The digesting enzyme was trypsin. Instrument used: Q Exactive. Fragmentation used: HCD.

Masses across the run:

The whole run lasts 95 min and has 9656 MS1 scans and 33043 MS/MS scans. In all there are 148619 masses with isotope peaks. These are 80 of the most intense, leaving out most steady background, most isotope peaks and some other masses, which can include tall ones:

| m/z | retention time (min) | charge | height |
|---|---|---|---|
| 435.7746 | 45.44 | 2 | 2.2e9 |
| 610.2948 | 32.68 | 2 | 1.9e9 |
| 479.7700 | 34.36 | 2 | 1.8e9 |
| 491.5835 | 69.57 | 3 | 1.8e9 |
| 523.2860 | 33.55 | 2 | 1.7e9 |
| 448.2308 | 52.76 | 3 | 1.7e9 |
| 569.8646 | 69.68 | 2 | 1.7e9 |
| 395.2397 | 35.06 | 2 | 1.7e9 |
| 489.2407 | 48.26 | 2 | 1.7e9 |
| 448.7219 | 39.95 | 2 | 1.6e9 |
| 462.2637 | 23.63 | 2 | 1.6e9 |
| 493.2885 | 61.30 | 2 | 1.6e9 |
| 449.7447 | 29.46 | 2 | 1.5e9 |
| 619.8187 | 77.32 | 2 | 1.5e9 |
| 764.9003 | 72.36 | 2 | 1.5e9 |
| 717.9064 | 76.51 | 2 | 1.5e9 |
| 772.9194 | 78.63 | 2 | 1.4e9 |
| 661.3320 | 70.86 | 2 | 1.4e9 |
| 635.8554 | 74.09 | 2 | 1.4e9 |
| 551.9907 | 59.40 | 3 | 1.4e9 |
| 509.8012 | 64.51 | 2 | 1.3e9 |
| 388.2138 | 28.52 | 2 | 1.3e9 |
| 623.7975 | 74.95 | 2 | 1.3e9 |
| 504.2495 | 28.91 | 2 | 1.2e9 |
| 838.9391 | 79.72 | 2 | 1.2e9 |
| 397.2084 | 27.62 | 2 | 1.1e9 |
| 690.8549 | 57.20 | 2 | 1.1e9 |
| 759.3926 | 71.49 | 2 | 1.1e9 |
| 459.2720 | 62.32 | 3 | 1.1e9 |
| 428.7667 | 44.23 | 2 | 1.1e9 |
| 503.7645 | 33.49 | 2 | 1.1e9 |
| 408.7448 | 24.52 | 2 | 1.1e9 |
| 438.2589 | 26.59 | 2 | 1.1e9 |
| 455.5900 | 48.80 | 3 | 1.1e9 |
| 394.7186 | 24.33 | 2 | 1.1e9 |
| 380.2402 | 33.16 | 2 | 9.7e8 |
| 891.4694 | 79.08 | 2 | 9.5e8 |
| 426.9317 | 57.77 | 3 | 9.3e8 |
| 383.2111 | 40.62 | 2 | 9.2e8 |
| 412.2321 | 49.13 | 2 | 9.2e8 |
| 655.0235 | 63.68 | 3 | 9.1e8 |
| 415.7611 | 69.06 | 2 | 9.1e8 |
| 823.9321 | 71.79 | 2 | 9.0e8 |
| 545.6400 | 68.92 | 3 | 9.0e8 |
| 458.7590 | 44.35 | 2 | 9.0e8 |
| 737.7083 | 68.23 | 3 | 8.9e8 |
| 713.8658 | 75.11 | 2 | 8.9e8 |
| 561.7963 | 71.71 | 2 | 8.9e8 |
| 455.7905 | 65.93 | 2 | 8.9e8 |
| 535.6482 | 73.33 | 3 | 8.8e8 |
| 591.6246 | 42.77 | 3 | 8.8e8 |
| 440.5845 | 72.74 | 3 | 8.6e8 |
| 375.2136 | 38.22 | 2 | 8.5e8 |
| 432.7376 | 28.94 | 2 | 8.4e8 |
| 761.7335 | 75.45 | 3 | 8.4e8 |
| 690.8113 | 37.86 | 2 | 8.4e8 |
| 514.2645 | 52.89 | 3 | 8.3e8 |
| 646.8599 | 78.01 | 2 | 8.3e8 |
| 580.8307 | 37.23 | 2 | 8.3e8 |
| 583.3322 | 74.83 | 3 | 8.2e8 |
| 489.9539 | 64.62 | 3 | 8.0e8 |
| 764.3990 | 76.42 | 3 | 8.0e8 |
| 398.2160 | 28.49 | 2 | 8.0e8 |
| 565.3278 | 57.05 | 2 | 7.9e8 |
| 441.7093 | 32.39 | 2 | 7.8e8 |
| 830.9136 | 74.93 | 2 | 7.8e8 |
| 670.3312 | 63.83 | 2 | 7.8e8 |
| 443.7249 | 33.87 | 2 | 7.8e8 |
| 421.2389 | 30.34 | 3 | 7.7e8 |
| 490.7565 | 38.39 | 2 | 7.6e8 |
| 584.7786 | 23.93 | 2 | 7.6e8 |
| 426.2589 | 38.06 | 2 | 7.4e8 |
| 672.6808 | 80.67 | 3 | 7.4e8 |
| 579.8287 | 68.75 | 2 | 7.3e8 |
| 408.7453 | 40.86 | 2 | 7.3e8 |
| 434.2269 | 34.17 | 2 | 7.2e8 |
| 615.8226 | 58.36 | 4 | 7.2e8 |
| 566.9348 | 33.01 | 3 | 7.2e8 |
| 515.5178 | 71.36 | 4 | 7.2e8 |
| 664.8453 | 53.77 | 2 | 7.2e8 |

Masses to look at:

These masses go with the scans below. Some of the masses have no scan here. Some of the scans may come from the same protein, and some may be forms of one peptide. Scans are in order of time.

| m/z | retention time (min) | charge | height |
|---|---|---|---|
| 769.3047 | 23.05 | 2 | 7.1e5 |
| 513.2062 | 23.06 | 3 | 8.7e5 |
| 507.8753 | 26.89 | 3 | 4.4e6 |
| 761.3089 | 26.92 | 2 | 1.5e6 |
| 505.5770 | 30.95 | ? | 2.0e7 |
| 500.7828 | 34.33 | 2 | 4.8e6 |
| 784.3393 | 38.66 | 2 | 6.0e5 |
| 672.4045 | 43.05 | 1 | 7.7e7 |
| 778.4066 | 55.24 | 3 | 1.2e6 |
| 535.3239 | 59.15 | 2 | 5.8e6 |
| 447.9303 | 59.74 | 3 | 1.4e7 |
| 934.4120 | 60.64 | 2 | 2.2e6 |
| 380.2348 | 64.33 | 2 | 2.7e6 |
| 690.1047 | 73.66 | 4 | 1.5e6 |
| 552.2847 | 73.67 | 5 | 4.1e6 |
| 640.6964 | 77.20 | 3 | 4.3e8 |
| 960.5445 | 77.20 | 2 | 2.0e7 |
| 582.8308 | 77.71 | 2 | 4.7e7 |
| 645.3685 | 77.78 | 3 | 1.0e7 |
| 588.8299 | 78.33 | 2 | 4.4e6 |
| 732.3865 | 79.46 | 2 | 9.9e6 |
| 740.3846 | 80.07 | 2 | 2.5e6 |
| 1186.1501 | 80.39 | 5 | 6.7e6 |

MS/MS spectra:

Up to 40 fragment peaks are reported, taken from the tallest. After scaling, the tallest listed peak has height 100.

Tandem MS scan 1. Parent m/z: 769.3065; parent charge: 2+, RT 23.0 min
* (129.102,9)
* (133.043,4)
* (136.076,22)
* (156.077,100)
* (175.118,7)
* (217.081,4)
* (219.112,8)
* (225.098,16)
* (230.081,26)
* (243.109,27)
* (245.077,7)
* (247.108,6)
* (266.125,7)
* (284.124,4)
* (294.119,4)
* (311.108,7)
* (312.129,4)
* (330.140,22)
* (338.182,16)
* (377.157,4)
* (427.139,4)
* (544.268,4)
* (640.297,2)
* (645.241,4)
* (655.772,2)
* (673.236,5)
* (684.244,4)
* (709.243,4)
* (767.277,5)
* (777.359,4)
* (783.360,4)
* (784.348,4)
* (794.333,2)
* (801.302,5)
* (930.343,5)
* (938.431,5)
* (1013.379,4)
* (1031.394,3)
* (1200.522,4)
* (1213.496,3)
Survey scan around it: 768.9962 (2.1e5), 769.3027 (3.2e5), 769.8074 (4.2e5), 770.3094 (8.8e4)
Matched peaks:
156.077: y1 +H
243.109: y2 +S
330.140: y3 +S
544.268: y5 +TI
938.431: y8 +HQE
311.108: b2 +YM[Oxidation]
225.098: y2-18
312.129: y3-18
783.360: y7-18
784.348: y7-17
247.108: b2-64
673.236: b5-64
801.302: b6-64
930.343: b7-64
1031.394: b8-64
266.125: internal-HQ
427.139: internal-C[Carbamidomethyl]EH
133.043: Imm-C(cam)
136.076: Imm-Y
Leading candidate: YM[Oxidation]C[Carbamidomethyl]EHQETISSH, 99%

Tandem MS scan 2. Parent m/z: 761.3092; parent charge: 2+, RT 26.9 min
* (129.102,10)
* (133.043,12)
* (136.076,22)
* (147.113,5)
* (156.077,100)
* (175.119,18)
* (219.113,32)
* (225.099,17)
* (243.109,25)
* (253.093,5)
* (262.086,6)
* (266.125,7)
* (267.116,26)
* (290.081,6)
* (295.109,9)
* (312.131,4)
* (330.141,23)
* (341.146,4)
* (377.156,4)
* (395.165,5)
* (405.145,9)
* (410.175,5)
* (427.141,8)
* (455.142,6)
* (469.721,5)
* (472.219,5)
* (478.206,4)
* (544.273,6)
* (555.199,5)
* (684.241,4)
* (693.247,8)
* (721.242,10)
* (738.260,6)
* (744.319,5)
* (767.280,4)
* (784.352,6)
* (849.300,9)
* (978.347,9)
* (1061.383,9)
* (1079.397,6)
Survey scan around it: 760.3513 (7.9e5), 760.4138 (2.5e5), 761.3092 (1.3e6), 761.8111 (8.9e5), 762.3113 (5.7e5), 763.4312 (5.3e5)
Against scan 1, this peptide measures about 15.99 Da lighter. Recurring here: that scan's y1, y2, y3 and y5. Moved by the same mass: scan 1's b2 to 295.109.
Matched peaks:
156.077: y1 +H
243.109: y2 +S
330.141: y3 +S
544.273: y5 +TI
469.721: y8(2+) +HQE
295.109: b2 +YM
455.142: b3 +C[Carbamidomethyl]
721.242: b5 +EH
849.300: b6 +Q
978.347: b7 +E
1079.397: b8 +T
225.099: y2-18
312.131: y3-18
784.352: y7-17
1061.383: b8-18
267.116: a2
693.247: a5
262.086: internal-C[Carbamidomethyl]E-28
266.125: internal-HQ
290.081: internal-C[Carbamidomethyl]E
377.156: internal-EHQ-18
395.165: internal-EHQ
427.141: internal-C[Carbamidomethyl]EH
555.199: internal-C[Carbamidomethyl]EHQ
133.043: Imm-C(cam)
136.076: Imm-Y
Leading candidate: YMC[Carbamidomethyl]EHQETISSH, 99%

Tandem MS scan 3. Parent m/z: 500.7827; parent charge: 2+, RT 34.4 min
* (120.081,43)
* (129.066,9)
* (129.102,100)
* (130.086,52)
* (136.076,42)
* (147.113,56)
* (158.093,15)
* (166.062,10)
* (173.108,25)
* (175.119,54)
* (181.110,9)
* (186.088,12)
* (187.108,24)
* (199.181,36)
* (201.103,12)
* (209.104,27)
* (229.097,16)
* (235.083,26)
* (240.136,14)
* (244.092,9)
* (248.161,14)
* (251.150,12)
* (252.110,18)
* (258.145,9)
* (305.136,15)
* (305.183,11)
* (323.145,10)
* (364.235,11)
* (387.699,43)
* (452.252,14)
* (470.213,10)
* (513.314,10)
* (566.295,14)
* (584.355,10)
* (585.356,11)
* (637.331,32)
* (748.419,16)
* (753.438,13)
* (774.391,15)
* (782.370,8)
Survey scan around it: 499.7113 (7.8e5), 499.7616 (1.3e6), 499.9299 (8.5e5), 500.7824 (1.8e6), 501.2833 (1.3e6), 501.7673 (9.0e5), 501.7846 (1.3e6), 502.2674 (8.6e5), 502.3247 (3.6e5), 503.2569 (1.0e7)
Matched peaks:
147.113: y1 +K
248.161: y2 +T
305.183: y3 +G
452.252: y4 +F
566.295: y5 +N
637.331: y6 +A
774.391: y7 +H
387.699: y7(2+)
364.235: b3 +LIH
129.102: y1-18
130.086: y1-17
199.181: a2
323.145: internal-HAN
470.213: internal-HANF
120.081: Imm-F
Leading candidate: LIHANFGTK, 99%

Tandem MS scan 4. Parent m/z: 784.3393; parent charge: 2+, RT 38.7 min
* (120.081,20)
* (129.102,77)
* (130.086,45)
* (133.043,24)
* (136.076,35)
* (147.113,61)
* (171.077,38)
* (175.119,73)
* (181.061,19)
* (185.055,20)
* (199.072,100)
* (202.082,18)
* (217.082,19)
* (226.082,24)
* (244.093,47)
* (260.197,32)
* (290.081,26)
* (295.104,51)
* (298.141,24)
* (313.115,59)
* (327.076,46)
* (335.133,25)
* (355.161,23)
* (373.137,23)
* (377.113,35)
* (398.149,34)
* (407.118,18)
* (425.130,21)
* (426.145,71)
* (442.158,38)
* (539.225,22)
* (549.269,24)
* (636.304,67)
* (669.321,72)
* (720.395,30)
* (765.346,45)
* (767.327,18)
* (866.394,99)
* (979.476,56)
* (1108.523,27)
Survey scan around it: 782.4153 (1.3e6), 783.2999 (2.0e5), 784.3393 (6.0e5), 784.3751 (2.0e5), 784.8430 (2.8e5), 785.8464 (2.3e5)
Matched peaks:
147.113: y1 +K
260.197: y2 +I
549.269: y4 +C[Carbamidomethyl]E
636.304: y5 +S
765.346: y6 +E
866.394: y7 +T
979.476: y8 +L
1108.523: y9 +E
217.082: b2 +ES
129.102: y1-18
130.086: y1-17
199.072: b2-18
313.115: b3-18
442.158: b4-18
202.082: internal-SN
226.082: internal-NE-18
244.093: internal-NE
290.081: internal-C[Carbamidomethyl]E
373.137: internal-NEE
377.113: internal-ESC[Carbamidomethyl]
133.043: Imm-C(cam)
Leading candidate: ESNEELTESC[Carbamidomethyl]EIK, 90%

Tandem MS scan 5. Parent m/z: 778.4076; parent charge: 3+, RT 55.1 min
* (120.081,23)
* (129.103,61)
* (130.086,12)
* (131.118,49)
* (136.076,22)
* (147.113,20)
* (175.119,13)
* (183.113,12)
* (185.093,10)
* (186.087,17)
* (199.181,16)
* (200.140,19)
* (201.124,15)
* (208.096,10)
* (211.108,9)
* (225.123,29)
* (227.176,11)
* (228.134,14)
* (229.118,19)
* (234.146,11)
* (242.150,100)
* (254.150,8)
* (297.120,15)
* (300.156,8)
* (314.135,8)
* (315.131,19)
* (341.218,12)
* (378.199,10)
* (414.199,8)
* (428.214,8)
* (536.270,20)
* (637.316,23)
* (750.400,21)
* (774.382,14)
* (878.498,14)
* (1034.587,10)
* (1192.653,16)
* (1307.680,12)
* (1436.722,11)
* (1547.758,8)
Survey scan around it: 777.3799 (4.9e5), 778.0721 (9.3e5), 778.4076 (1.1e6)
Matched peaks:
147.113: y1 +K
234.146: y2 +S
378.199: y4 +GS
536.270: y6 +GT
637.316: y7 +T
750.400: y8 +L
878.498: y9 +K
1034.587: y11 +GV
1192.653: y13 +GT
1307.680: y14 +D
1436.722: y15 +E
242.150: b2 +LQ
341.218: b3 +V
129.103: y1-18
130.086: y1-17
1547.758: y16-17
774.382: y16-17(2+)
225.123: b2-17
186.087: internal-AN
200.140: internal-QV-28
201.124: internal-VE-28
211.108: internal-VE-18
228.134: internal-QV
229.118: internal-VE
297.120: internal-EAN-18
300.156: internal-VEA
315.131: internal-EAN
414.199: internal-VEAN
428.214: internal-QVEA
Leading candidate: LQVEANIQEDGTGVKLTGTGSSK isolated at M+1, 99%

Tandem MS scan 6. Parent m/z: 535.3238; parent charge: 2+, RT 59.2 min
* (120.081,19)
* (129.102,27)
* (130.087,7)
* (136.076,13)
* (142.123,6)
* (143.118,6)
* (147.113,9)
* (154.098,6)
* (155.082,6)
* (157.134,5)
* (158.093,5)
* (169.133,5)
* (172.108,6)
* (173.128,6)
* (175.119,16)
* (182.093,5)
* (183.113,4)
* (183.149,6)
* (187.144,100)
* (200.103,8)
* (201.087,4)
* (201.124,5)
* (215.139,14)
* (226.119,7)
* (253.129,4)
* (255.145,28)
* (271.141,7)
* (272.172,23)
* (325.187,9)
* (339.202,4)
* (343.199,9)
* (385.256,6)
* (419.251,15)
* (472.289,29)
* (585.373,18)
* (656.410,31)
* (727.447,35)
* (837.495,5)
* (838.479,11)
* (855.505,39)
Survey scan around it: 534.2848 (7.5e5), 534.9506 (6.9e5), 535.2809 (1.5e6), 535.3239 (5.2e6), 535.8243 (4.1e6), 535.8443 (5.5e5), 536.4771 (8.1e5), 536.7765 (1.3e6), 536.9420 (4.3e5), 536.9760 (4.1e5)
Matched peaks:
175.119: y1 +R
272.172: y2 +P
385.256: y3 +I
472.289: y4 +S
585.373: y5 +L
656.410: y6 +A
727.447: y7 +A
855.505: y8 +Q
215.139: b2 +TI
343.199: b3 +Q
158.093: y1-17
255.145: y2-17
837.495: y8-18
838.479: y8-17
419.251: y8-18(2+)
325.187: b3-18
187.144: a2
172.108: internal-QA-28
173.128: internal-LS-28
183.113: internal-LS-18
200.103: internal-QA
201.124: internal-LS
271.141: internal-QAA
Leading candidate: TIQAALSIPR, 99%

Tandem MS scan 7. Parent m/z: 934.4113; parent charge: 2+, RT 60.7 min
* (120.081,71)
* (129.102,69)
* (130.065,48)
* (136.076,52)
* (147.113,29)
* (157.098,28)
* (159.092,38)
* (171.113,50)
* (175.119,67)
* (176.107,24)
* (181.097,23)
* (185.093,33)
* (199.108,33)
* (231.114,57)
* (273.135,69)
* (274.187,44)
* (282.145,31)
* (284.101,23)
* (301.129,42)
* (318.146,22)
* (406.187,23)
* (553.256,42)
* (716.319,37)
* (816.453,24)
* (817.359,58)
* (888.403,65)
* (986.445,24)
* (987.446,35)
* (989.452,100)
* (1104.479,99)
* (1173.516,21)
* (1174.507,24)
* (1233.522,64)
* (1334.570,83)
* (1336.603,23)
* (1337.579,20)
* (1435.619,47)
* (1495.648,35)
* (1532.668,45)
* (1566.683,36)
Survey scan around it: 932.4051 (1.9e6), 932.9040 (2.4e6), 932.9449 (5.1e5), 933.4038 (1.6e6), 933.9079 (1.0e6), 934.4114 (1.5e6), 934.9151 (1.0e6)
Matched peaks:
175.119: y1 +R
406.187: y3 +C[Carbamidomethyl]A
553.256: y4 +F
716.319: y5 +Y
888.403: y7 +AT
989.452: y8 +T
1104.479: y9 +D
1233.522: y10 +E
1334.570: y11 +T
1435.619: y12 +T
120.081: Imm-F
136.076: Imm-Y
Leading candidate: MTSLTTEDTATYFC[Carbamidomethyl]AR, 99%

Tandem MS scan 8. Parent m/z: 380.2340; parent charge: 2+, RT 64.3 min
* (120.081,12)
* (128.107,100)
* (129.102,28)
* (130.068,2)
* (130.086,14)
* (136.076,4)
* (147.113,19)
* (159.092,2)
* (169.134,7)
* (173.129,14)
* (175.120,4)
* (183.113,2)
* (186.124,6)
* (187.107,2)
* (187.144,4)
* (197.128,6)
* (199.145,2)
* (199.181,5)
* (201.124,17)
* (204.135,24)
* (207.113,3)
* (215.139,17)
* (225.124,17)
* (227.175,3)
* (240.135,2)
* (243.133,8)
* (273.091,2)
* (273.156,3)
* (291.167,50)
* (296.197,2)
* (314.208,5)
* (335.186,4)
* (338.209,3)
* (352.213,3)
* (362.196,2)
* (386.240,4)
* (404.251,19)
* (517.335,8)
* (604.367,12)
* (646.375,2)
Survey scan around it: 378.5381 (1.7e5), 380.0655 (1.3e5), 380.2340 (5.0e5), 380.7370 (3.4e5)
Matched peaks:
147.113: y1 +K
204.135: y2 +G
291.167: y3 +S
404.251: y4 +L
517.335: y5 +L
604.367: y6 +S
243.133: b2 +[Acetyl]-IS
129.102: y1-18
130.086: y1-17
186.124: y2-18
187.107: y2-17
273.156: y3-18
386.240: y4-18
225.124: b2-18
338.209: b3-18
128.107: a1
215.139: a2
173.129: internal-SL-28
183.113: internal-SL-18
199.181: internal-LL-28
201.124: internal-SL
227.175: internal-LL
296.197: internal-SLL-18
314.208: internal-SLL
Leading candidate: [Acetyl]-ISLLSGK, 90%

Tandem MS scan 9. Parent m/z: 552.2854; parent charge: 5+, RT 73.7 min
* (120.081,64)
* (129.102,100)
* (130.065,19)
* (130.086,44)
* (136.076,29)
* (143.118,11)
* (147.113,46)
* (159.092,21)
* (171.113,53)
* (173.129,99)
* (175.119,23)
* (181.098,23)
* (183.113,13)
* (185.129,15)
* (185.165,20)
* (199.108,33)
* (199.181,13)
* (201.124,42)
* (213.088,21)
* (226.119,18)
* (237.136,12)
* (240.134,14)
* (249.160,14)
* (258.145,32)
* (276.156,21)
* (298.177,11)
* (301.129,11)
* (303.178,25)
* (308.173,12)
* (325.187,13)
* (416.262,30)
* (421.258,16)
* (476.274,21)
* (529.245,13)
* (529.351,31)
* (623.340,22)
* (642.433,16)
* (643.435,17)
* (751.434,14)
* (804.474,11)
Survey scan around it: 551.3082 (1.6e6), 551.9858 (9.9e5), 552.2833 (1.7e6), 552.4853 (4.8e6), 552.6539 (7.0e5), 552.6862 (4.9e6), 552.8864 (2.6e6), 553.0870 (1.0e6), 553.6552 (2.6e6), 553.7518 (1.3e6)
Matched peaks:
147.113: y1 +K
276.156: y2 +E
476.274: y4 +SL
623.340: y5 +F
751.434: y6 +K
199.108: b2 +TP
129.102: y1-18
130.086: y1-17
258.145: y2-18
181.098: b2-18
171.113: a2
298.177: internal-PTV
308.173: internal-AVH
421.258: internal-IAVH
529.245: internal-HYLD
120.081: Imm-F
136.076: Imm-Y
159.092: Imm-W
Leading candidate: TPTVIAVHYLDHTEQWDKFSLEK, 90%

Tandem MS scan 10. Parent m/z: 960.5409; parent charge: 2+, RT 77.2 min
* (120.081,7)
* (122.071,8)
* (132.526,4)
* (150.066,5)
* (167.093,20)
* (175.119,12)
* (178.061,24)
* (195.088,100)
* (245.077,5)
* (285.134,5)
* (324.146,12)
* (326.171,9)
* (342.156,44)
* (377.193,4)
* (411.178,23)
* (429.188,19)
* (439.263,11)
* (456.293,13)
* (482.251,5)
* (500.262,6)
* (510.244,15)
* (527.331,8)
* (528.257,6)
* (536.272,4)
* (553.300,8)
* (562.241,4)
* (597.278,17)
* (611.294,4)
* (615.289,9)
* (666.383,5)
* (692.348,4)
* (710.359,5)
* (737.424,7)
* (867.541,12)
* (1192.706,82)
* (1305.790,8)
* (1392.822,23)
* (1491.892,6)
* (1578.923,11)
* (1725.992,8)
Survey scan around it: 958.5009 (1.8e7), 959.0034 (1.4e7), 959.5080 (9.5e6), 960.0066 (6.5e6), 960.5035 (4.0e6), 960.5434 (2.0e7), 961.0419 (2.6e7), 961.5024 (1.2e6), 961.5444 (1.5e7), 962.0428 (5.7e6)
Matched peaks:
175.119: y1 +R
456.293: y4 +PIA
527.331: y5 +A
867.541: y8 +LNI
1192.706: y11 +PVE
1305.790: y12 +I
1392.822: y13 +S
1491.892: y14 +V
1578.923: y15 +S
1725.992: y16 +F
195.088: b2 +GH
342.156: b3 +F
429.188: b4 +S
528.257: b5 +V
615.289: b6 +S
439.263: y4-17
737.424: y7-17
324.146: b3-18
411.178: b4-18
510.244: b5-18
597.278: b6-18
710.359: b7-18
167.093: a2
500.262: a5
285.134: internal-HF
326.171: internal-PVE
553.300: internal-PVELN
666.383: internal-PVELNI
120.081: Imm-F
Leading candidate: GHFSVSIPVELNIAPIAR, 99%

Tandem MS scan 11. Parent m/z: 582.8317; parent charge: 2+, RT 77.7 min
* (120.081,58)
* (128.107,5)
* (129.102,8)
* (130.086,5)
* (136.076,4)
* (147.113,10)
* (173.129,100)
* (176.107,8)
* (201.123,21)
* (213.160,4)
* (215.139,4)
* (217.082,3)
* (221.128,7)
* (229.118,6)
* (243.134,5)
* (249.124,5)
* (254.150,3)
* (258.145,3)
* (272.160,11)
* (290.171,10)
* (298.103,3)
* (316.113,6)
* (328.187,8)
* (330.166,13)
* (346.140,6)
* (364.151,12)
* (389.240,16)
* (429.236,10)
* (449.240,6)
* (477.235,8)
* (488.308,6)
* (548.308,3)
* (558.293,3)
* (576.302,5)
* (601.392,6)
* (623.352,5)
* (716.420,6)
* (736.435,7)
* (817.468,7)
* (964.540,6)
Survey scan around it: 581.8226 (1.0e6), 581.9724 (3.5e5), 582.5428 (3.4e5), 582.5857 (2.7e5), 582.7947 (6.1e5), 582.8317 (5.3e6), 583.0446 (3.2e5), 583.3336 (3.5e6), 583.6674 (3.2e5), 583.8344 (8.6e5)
Matched peaks:
147.113: y1 +K
290.171: y2 +E[Methyl]
389.240: y3 +V
488.308: y4 +V
601.392: y5 +L
716.420: y6 +D
817.468: y7 +T
964.540: y8 +F
201.123: b2 +SL
449.240: b4 +FT
129.102: y1-18
130.086: y1-17
272.160: y2-18
173.129: a2
213.160: internal-LV
215.139: internal-VE[Methyl]-28
217.082: internal-TD
221.128: internal-FT-28
229.118: internal-DL
243.134: internal-VE[Methyl]
249.124: internal-FT
328.187: internal-DLV
330.166: internal-TDL
346.140: internal-FTD-18
364.151: internal-FTD
429.236: internal-TDLV
477.235: internal-LFTD
120.081: Imm-F
Leading candidate: SLFTDLVVE[Methyl]K, 90%

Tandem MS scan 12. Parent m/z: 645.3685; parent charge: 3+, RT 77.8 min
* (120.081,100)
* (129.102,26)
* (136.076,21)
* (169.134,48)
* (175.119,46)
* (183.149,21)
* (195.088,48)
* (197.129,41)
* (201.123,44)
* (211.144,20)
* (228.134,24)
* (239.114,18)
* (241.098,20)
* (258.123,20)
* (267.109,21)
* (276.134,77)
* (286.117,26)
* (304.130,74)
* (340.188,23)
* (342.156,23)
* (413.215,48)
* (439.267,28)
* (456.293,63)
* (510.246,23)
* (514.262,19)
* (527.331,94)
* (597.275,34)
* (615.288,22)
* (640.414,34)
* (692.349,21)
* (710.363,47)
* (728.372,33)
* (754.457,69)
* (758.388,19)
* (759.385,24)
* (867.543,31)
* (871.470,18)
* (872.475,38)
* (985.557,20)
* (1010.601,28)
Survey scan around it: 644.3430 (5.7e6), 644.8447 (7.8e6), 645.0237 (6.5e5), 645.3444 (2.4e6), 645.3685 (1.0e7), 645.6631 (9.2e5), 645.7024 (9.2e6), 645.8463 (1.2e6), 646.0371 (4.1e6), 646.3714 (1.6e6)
Relative to scan 10, the neutral mass is about 14.02 Da heavier. Recurring here: scan 10's b2, b3, b6, y1, y4, y5 and y8.
Matched peaks:
175.119: y1 +R
456.293: y4 +PIA
527.331: y5 +A
640.414: y6 +I
754.457: y7 +N
867.543: y8 +L
1010.601: y9 +E[Methyl]
195.088: b2 +GH
342.156: b3 +F
615.288: b6 +SVS
728.372: b7 +I
413.215: b8(2+) +P
439.267: y4-17
510.246: b5-18
597.275: b6-18
710.363: b7-18
169.134: internal-PV-28
183.149: internal-IP-28
197.129: internal-PV
201.123: internal-SI
211.144: internal-IP
228.134: internal-LN
340.188: internal-PVE[Methyl]
120.081: Imm-F
Leading candidate: GHFSVSIPVE[Methyl]LNIAPIAR, 90%

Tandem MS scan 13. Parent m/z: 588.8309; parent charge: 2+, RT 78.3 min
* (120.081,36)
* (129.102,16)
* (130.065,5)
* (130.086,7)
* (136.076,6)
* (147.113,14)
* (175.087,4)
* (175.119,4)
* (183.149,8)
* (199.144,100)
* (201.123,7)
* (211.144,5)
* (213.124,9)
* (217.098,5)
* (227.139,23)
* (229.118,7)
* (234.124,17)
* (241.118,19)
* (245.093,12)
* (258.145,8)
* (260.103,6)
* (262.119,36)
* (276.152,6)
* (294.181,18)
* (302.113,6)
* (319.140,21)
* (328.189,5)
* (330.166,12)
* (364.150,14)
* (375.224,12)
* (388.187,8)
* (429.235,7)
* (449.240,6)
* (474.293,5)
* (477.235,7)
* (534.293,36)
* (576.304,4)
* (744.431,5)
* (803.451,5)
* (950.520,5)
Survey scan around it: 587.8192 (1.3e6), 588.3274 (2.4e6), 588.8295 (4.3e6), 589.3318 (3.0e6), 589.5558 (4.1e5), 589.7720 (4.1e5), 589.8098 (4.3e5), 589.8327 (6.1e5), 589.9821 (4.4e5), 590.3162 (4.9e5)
Matched peaks:
147.113: y1 +K
375.224: y3 +VE
474.293: y4 +V
803.451: y7 +TDL
950.520: y8 +F
227.139: b2 +[Delta:H(2)C(2)]-SL
129.102: y1-18
130.086: y1-17
258.145: y2-18
199.144: a2
201.123: internal-DL-28
229.118: internal-DL
328.189: internal-DLV
330.166: internal-TDL
364.150: internal-FTD
429.235: internal-TDLV
477.235: internal-LFTD
120.081: Imm-F
Leading candidate: [Delta:H(2)C(2)]-SLFTDLVVEK, 85%

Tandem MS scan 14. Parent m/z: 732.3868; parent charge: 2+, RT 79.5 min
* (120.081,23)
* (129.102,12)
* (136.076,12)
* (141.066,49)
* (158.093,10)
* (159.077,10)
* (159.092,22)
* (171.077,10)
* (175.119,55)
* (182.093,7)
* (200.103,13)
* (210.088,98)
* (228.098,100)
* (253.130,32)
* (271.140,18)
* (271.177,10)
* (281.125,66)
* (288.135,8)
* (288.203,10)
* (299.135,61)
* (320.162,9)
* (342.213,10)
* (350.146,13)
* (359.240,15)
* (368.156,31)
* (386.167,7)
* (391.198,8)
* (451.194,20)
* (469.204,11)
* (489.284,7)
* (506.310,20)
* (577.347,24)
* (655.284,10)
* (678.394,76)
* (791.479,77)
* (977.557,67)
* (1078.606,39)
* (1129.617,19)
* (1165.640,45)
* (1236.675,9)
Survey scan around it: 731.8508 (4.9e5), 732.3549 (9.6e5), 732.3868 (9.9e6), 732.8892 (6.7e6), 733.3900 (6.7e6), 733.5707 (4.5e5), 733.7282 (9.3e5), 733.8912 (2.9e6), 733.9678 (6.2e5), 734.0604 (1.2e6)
Matched peaks:
175.119: y1 +R
288.203: y2 +L
359.240: y3 +A
506.310: y4 +F
577.347: y5 +A
678.394: y6 +T
791.479: y7 +L
977.557: y8 +W
489.284: y8(2+)
1078.606: y9 +T
1165.640: y10 +S
1236.675: y11 +A
141.066: b2 +[Delta:H(2)C(2)]-GG
228.098: b3 +S
299.135: b4 +A
386.167: b5 +S
158.093: y1-17
271.177: y2-17
342.213: y3-17
210.088: b3-18
281.125: b4-18
368.156: b5-18
469.204: b6-18
655.284: b7-18
200.103: a3
271.140: a4
159.077: internal-SA
288.135: internal-TW
320.162: internal-TAF
391.198: internal-TAFA
120.081: Imm-F
159.092: Imm-W
Leading candidate: [Delta:H(2)C(2)]-GGSASTWLTAFALR, 90%

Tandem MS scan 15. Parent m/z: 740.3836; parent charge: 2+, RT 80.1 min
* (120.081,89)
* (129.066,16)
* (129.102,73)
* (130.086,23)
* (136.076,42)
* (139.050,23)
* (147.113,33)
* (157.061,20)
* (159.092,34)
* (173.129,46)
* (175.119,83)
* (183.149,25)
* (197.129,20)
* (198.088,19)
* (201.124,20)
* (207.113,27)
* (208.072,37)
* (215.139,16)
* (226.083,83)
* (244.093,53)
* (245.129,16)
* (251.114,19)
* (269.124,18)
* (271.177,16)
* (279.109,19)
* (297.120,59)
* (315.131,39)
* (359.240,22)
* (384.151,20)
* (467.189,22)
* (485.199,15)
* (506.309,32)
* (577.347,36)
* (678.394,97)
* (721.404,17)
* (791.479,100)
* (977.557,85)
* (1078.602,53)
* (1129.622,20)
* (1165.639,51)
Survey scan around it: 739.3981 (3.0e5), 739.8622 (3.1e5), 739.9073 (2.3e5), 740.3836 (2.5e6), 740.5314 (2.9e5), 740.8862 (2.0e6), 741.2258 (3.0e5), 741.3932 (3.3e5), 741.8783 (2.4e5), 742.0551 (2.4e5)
Against scan 14, this peptide measures about 15.99 Da heavier. Shared peaks include that scan's y3, y4, y5, y6, y7, y8, y9 and y10. Shifted by that mass: that scan's b2 to 157.061, b3 to 244.093, b4 to 315.131.
Matched peaks:
175.119: y1 +R
359.240: y3 +AL
506.309: y4 +F
577.347: y5 +A
678.394: y6 +T
791.479: y7 +L
977.557: y8 +W
1078.602: y9 +T
1165.639: y10 +S
157.061: b2 +[Acetyl]-GG
244.093: b3 +S
315.131: b4 +A
271.177: y2-17
139.050: b2-18
226.083: b3-18
297.120: b4-18
384.151: b5-18
485.199: b6-18
129.066: a2
197.129: internal-LT-18
215.139: internal-LT
120.081: Imm-F
159.092: Imm-W
Leading candidate: [Acetyl]-GGSASTWLTAFALR, 90%

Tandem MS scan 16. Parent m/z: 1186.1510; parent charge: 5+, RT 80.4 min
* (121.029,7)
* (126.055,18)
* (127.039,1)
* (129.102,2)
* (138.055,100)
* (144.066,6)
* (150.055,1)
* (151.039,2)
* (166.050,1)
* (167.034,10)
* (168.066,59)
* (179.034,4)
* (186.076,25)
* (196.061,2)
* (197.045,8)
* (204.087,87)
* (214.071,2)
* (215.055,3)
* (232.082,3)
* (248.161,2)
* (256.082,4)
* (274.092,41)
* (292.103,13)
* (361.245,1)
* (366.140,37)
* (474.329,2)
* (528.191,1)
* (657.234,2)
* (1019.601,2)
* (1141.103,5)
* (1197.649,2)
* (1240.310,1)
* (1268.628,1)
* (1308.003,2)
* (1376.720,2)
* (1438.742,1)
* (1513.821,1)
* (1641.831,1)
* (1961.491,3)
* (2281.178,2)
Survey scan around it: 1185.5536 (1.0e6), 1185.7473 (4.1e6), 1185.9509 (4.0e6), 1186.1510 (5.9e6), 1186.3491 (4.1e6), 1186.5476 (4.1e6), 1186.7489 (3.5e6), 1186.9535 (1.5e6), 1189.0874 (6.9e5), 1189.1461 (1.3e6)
Matched peaks:
248.161: y2 +TK
361.245: y3 +I
474.329: y4 +L
1019.601: y9
1513.821: y13
2281.178: y20
1141.103: y20(2+)
1197.649: y21(2+) +L
1438.742: b13
129.102: y1-18
138.055: HexNAc fragment oxonium
144.066: HexNAc fragment oxonium
168.066: HexNAc-2H2O oxonium
186.076: HexNAc-H2O oxonium
204.087: HexNAc oxonium
274.092: NeuAc-H2O oxonium
292.103: NeuAc oxonium
366.140: HexHexNAc oxonium
528.191: Hex2HexNAc oxonium
657.234: HexHexNAcNeuAc oxonium
1240.310: Y0(3+)
1308.003: Y1(3+)
1961.491: Y1(2+)
Leading candidate: MDYKGNATALFLLPDEGKLQHLEDTLTTELITK, glycosylated (about 2206 Da of glycan, composition uncertain), taking the precursor as the M+2 isotope peak, 90%

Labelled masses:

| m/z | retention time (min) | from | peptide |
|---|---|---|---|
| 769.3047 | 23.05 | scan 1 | YM[Oxidation]C[Carbamidomethyl]EHQETISSH |
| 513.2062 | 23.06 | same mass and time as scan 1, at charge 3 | YM[Oxidation]C[Carbamidomethyl]EHQETISSH |
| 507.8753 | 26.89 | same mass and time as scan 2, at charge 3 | YMC[Carbamidomethyl]EHQETISSH |
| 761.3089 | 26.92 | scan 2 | YMC[Carbamidomethyl]EHQETISSH |
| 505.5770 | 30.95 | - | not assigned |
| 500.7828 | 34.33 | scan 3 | LIHANFGTK |
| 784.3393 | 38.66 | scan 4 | ESNEELTESC[Carbamidomethyl]EIK |
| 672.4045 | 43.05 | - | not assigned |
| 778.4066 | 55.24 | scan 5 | LQVEANIQEDGTGVKLTGTGSSK isolated at M+1 |
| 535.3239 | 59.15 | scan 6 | TIQAALSIPR |
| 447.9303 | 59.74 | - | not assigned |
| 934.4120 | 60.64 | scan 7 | MTSLTTEDTATYFC[Carbamidomethyl]AR |
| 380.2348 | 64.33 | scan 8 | [Acetyl]-ISLLSGK |
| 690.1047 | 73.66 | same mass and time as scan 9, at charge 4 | TPTVIAVHYLDHTEQWDKFSLEK |
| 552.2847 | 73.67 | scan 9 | TPTVIAVHYLDHTEQWDKFSLEK |
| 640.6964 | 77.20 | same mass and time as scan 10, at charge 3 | GHFSVSIPVELNIAPIAR |
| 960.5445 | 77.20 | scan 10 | GHFSVSIPVELNIAPIAR |
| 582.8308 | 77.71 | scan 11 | SLFTDLVVE[Methyl]K |
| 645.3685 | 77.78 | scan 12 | GHFSVSIPVE[Methyl]LNIAPIAR |
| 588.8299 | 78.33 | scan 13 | [Delta:H(2)C(2)]-SLFTDLVVEK |
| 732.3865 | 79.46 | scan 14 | [Delta:H(2)C(2)]-GGSASTWLTAFALR |
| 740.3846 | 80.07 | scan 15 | [Acetyl]-GGSASTWLTAFALR |
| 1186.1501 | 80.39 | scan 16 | MDYKGNATALFLLPDEGKLQHLEDTLTTELITK carrying about 2206 Da of N-glycan of unsettled composition, taking the precursor as the M+2 isotope peak |